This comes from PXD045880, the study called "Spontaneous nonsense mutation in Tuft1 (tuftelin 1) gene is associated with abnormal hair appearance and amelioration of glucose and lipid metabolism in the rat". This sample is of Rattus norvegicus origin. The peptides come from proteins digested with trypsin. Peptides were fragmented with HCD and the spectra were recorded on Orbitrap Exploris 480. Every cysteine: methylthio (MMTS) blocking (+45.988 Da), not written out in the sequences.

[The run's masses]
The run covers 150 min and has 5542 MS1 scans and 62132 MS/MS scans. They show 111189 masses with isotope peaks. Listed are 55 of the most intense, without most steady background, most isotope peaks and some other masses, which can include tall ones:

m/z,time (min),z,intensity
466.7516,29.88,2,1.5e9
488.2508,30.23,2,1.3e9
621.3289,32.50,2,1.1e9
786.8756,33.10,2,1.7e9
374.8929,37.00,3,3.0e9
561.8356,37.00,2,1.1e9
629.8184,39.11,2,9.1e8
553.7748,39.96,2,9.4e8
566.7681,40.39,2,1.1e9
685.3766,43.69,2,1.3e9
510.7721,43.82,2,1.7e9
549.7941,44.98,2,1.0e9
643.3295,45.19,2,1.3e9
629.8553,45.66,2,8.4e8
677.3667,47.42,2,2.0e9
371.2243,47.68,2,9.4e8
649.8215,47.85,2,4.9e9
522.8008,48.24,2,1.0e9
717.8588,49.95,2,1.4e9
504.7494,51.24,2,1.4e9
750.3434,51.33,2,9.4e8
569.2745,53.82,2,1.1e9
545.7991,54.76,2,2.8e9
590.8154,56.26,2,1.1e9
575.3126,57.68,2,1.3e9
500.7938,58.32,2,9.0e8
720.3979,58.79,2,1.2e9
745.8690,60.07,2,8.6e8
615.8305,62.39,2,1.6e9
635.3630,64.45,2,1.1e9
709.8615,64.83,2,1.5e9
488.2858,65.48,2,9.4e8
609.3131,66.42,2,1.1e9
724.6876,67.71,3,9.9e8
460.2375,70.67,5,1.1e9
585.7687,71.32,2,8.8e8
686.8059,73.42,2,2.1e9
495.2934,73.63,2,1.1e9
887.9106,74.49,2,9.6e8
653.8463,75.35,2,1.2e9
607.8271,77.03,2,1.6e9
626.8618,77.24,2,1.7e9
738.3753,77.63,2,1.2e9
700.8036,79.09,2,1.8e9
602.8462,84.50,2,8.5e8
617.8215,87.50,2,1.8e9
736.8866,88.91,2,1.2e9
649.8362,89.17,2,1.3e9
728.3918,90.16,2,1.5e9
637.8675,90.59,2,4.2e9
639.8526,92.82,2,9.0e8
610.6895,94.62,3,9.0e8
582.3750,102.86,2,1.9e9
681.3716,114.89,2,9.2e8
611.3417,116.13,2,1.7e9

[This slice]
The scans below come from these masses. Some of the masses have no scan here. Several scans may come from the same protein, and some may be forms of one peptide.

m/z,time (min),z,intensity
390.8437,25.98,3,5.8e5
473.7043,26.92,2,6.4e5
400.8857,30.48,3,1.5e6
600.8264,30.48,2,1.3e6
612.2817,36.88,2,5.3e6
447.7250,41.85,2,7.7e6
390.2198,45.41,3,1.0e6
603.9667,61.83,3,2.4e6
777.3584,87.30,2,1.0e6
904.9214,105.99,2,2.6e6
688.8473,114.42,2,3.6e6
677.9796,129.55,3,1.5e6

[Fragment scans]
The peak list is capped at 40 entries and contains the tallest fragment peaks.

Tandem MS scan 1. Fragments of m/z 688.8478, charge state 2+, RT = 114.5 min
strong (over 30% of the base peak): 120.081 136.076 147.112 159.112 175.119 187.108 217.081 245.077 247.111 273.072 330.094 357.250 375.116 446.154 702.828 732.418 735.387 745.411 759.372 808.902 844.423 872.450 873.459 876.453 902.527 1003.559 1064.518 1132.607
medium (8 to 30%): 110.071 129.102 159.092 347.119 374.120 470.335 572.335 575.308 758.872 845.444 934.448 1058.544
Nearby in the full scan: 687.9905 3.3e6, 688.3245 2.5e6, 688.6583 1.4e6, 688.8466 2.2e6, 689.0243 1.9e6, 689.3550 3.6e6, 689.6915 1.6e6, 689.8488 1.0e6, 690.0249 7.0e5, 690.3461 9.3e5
Annotated peaks: y1+ +K = 147.112 | y3+ +PL = 357.250 | y4+ +L = 470.335 | y6+ +CL = 732.418 | y8+ +GL = 902.527 | y9+ +T = 1003.559 | y10+ +E = 1132.607 | b2+ +DE = 245.077 | b3+ +E = 374.120 | y1-H2O+ = 129.102 | a2+ = 217.081
Peptide: DEETGLCLLPLK, probability 0.99
Protein: Desmoplakin (Dsp, F1LMV6)

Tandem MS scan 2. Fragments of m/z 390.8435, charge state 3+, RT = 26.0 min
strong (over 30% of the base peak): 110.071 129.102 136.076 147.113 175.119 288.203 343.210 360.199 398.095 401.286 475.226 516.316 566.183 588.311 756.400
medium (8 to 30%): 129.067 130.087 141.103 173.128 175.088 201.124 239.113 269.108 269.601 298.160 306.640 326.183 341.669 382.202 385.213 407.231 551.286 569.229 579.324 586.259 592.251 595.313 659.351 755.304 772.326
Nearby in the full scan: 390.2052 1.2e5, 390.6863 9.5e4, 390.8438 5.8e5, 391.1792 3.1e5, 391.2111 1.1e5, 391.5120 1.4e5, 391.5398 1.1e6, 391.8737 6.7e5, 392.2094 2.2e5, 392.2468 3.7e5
Annotated peaks: y1+ +R = 175.119 | y3+ +GQ = 360.199 | y4+ +D = 475.226 | y5+ +L = 588.311 | y6+ +A = 659.351 | y7+ +P = 756.400 | b3-NH3+ = 398.095 | b5-NH3+ = 566.183 | imm H = 110.071
Peptide: QCHPALDGQR, probability 0.99
Protein: Insulin-like growth factor-binding protein 4 (Igfbp4, P21744)

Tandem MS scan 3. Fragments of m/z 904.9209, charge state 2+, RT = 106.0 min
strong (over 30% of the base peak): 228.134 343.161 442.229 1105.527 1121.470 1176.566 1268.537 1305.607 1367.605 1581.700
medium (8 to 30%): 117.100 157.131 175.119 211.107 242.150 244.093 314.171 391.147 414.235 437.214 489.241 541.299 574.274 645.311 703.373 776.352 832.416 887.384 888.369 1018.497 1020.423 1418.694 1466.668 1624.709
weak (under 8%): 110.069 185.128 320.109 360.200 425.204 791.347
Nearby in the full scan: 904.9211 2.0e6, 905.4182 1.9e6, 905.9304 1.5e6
Annotated peaks: y1+ +R = 175.119 | y3+ +QG = 360.200 | y4+ +E = 489.241 | y6+ +TI = 703.373 | y7+ +E = 832.416 | y8+ +W = 1018.497 | y9+ +S = 1105.527 | y10+ +A = 1176.566 | y11+ +E = 1305.607 | y12+ +L = 1418.694 | y14+ +GC = 1624.709 | b2+ +AL = 185.128 | b3+ +G = 242.150 | b4+ +C = 391.147 | b8+ = 791.347 | int LEA = 314.171 | int LGC = 320.109
Peptide: ALGCLEASWETIEQGR, probability 0.99
Protein: Murinoglobulin-1 (Mug1, Q03626) (or a close relative)

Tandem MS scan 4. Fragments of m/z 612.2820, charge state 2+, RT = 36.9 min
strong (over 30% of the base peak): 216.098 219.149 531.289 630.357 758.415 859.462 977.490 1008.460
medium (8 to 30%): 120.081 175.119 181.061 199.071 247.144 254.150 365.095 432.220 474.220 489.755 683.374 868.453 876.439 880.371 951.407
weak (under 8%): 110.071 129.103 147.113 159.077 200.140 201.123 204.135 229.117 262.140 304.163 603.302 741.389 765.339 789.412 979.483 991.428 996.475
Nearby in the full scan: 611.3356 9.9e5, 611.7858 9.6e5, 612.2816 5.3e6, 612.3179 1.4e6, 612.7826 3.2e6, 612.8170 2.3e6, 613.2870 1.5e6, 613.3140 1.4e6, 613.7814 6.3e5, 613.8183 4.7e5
Annotated peaks: y1+ +R = 175.119 | y2+ +E = 304.163 | y3+ +Q = 432.220 | y4+ +V = 531.289 | y5+ +V = 630.357 | y6+ +Q = 758.415 | y7+ +T = 859.462 | y8+ +C = 1008.460 | b2+ +SQ = 216.098 | b3+ +C = 365.095 | y6-NH3+ = 741.389 | y8-NH3+ = 991.428 | b2-NH3+ = 199.071
Peptide: SQCTQVVQER, probability 0.99
Protein: Desmoplakin (Dsp, F1LMV6)

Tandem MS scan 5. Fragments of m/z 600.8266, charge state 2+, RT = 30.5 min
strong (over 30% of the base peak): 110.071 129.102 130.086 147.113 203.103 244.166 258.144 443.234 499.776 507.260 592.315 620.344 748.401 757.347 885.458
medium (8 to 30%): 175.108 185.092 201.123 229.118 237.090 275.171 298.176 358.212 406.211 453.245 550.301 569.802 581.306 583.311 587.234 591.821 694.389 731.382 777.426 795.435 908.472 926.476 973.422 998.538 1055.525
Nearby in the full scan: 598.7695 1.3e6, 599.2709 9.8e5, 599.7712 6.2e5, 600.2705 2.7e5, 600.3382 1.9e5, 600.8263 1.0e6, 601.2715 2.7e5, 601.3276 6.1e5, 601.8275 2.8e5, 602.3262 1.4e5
Annotated peaks: y1+ +K = 147.113 | y2+ +Q = 275.171 | y3+ +M = 406.211 | y4+ +T = 507.260 | y5+ +L = 620.344 | y6+ +Q = 748.401 | y7+ +H = 885.458 | y7++ = 443.234 | y8+ +I = 998.538 | y8++ = 499.776 | y9++ +T = 550.301 | b2+ +TT = 203.103 | b4+ +IH = 453.245 | b5+ +Q = 581.306 | b6+ +L = 694.389 | b7+ +T = 795.435 | b8+ +M = 926.476 | y1-H2O+ = 129.102 | y1-NH3+ = 130.086 | y2-NH3+ = 258.144 | y6-NH3+ = 731.382 | b2-H2O+ = 185.092 | b3-H2O+ = 298.176 | b7-H2O+ = 777.426 | b8-H2O+ = 908.472 | a2+ = 175.108 | parent-H2O++ = 591.821 | parent-NH3++ = 592.315 | imm H = 110.071
Peptide: TTIHQLTMQK, probability 0.99
Protein: Desmoplakin (Dsp, F1LMV6)

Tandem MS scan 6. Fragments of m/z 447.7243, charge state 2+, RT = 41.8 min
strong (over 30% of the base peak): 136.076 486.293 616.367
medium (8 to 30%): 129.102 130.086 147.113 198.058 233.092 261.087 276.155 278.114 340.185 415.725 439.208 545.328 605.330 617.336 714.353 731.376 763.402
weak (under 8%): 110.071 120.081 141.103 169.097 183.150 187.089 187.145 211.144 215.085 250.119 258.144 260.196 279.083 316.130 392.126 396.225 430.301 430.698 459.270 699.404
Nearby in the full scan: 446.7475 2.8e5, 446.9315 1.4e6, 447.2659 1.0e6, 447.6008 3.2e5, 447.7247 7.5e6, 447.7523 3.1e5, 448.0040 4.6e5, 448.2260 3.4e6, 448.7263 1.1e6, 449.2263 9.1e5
Annotated peaks: y1+ +K = 147.113 | y2+ +E = 276.155 | y4+ +PL = 486.293 | y5+ +M = 617.336 | y6+ +N = 731.376 | b2+ +YN = 278.114 | y1-H2O+ = 129.102 | y1-NH3+ = 130.086 | y2-H2O+ = 258.144 | y6-NH3+ = 714.353 | b2-NH3+ = 261.087 | b3-NH3+ = 392.126 | a2+ = 250.119 | parent-NH3++ = 439.208 | int PL-CO = 183.150 | int PL = 211.144 | int PLE = 340.185 | imm Y = 136.076
Peptide: YNMPLEK, probability 0.99
Protein: Murinoglobulin-1 (Mug1, Q03626)

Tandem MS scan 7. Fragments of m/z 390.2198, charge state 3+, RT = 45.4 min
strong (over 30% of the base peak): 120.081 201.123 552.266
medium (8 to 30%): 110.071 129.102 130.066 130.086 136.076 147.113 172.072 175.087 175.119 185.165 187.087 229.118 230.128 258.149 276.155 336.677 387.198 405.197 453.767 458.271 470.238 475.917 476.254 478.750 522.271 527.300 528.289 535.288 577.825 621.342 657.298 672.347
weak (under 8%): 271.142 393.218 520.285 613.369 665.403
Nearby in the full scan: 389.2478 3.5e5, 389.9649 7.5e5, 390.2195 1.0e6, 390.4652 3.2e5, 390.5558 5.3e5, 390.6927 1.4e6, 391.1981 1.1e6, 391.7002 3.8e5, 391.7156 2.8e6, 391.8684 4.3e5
Annotated peaks: y1+ +K = 147.113 | y5+ = 535.288 | y6+ +H = 672.347 | y6++ = 336.677 | y7++ +L = 393.218 | y9++ +GN = 478.750 | y10++ +V = 528.289 | y1-H2O+ = 129.102 | y1-NH3+ = 130.086 | y9-NH3++ = 470.238 | a2+ = 185.165 | int VGN = 271.142 | imm H = 110.071 | imm F = 120.081
Peptide: LVGNLHFSGPK, probability 0.99
Protein: AHNAK nucleoprotein (Ahnak, A0ABK0LFP9)

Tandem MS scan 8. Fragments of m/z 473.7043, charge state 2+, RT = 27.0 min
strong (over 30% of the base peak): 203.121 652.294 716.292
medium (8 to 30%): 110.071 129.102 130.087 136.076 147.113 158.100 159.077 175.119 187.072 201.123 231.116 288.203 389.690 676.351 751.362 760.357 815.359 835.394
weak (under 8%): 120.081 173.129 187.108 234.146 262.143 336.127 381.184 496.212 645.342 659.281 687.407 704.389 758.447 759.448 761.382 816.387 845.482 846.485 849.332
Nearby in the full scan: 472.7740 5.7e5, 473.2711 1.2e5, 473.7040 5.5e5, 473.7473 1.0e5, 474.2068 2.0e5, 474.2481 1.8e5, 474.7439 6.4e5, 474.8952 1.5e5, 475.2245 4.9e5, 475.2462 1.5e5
Annotated peaks: y1+ +K = 147.113 | y2+ +S = 234.146 | y3+ +M[Oxidation] = 381.184 | y4+ +D = 496.212 | y5+ +Y = 659.281 | y6+ +G = 716.292 | y7+ +V = 815.359 | b2+ +MV = 231.116 | y1-H2O+ = 129.102 | y1-NH3+ = 130.087 | y6-CH4SO+ = 652.294 | y7-CH4SO+ = 751.362 | a2+ = 203.121 | imm Y = 136.076
Peptide: MVGYDM[Oxidation]SK, probability 0.99
Protein: Sterol carrier protein 2 (Scp2, P11915)

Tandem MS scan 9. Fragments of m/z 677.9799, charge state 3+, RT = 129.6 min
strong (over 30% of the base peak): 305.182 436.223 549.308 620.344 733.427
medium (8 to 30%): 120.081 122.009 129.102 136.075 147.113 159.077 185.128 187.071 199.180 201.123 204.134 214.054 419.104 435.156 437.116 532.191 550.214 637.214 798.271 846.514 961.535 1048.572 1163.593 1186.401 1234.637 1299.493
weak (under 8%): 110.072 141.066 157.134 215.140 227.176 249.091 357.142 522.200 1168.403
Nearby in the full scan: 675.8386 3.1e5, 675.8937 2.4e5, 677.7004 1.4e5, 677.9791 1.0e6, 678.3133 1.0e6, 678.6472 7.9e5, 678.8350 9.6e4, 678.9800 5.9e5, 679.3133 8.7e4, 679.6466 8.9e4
Annotated peaks: y1+ +K = 147.113 | y2+ +G = 204.134 | y3+ +T = 305.182 | y4+ +M = 436.223 | y5+ +L = 549.308 | y6+ +A = 620.344 | y7+ +L = 733.427 | y8+ +L = 846.514 | y9+ +D = 961.535 | y10+ +S = 1048.572 | y11+ +D = 1163.593 | y12+ +A = 1234.637 | b2+ +AD = 187.071 | b4+ +CT = 437.116 | b11+ = 1186.401 | b12+ +L = 1299.493 | y1-H2O+ = 129.102 | b4-H2O+ = 419.104 | b5-H2O+ = 532.191 | b11-H2O+ = 1168.403 | a2+ = 159.077 | int LA-CO = 157.134 | int LA = 185.128 | int LL-CO = 199.180 | int TI = 215.140 | int LL = 227.176 | int TM[Oxidation] = 249.091 | int TM[Oxidation]AD = 435.156
Peptide: ADCTITM[Oxidation]ADSDLLALMTGK, probability 0.99
Protein: Sterol carrier protein 2 (Scp2, P11915)

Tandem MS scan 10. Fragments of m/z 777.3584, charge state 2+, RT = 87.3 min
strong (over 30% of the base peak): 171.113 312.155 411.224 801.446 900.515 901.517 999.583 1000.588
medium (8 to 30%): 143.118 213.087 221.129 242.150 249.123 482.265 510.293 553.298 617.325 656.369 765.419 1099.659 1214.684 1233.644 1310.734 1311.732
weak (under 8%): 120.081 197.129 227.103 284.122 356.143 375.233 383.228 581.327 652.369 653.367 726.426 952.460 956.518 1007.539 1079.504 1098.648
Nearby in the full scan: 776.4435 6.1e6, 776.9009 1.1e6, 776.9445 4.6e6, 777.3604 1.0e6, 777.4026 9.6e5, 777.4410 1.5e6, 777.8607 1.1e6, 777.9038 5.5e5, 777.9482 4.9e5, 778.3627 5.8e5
Annotated peaks: y8+ = 952.460 | b2-H2O+ = 197.129
Peptide: LTEEETVCLDLDK, probability 0.60
Protein: Desmoplakin (Dsp, F1LMV6), if the peptide is right
Probably co-isolated: VAAPDVVVPTLDTVR/2 at m/z 776.44, with b2+ = 171.113 | b3+ = 242.150 | y3+ = 375.233 | b6+ = 553.298 | b7+ = 652.369 | y7+ = 801.446 | y8+ = 900.515 | y9+ = 999.583 | y10+ = 1098.648 | y12+ = 1310.734

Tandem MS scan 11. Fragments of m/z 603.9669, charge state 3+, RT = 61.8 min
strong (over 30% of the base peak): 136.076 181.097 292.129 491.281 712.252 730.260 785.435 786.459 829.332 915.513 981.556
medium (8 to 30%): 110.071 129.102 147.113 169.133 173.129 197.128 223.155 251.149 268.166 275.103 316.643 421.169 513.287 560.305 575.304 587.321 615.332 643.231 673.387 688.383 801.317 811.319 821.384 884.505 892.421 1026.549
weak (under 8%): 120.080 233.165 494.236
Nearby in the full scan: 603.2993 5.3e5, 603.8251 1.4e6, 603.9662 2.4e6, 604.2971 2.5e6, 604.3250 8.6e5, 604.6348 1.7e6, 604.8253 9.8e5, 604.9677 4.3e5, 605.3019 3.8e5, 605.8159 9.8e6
Annotated peaks: y1+ +K = 147.113 | y5+ = 615.332 | y7+ +AV = 785.435 | y8+ +V = 884.505 | y9+ +P = 981.556 | y9++ = 491.281 | b2+ +HL = 251.149 | b5+ +EGG = 494.236 | b6+ +C = 643.231 | b7+ +S = 730.260 | b8+ +V = 829.332 | y1-H2O+ = 129.102 | b7-H2O+ = 712.252 | b8-H2O+ = 811.319 | a2+ = 223.155 | int VP-CO = 169.133 | int VP = 197.128 | int PVA = 268.166 | imm H = 110.071
Peptide: HLEGGCSVPVAVHTVMK, probability 0.99
Protein: Porphobilinogen deaminase (Hmbs, P19356)

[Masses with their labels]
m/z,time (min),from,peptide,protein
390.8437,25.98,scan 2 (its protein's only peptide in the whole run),QCHPALDGQR,Igfbp4 (rests on one peptide)
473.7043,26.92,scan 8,MVGYDM[Oxidation]SK,Scp2
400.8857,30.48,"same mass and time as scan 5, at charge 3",TTIHQLTMQK,Dsp
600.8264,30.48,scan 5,TTIHQLTMQK,Dsp
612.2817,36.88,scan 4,SQCTQVVQER,Dsp
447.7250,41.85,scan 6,YNMPLEK,Mug1
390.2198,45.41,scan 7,LVGNLHFSGPK,Ahnak
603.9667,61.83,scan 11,HLEGGCSVPVAVHTVMK,Hmbs
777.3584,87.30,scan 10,LTEEETVCLDLDK (uncertain),"Dsp, if the peptide is right"
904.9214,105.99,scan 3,ALGCLEASWETIEQGR,Mug1 (or a close relative)
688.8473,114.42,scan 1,DEETGLCLLPLK,Dsp
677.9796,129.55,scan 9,ADCTITM[Oxidation]ADSDLLALMTGK,Scp2

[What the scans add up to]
- Scans 1, 4 and 5: 3 peptides of Desmoplakin (Dsp, F1LMV6). These scans cover residues 1382-1391, 1810-1819 and 2443-2454 of its 2877 residues. Scan 10 may belong here too.
- Scans 3 and 6: 2 peptides of Murinoglobulin-1 (Mug1, Q03626). These scans cover residues 1137-1152 and 1343-1349 of its 1487 residues. 1 of the peptides could also come from a close relative.
- Scans 8 and 9: 2 peptides of Sterol carrier protein 2 (Scp2, P11915). These scans cover residues 275-282 and 493-511 of its 547 residues.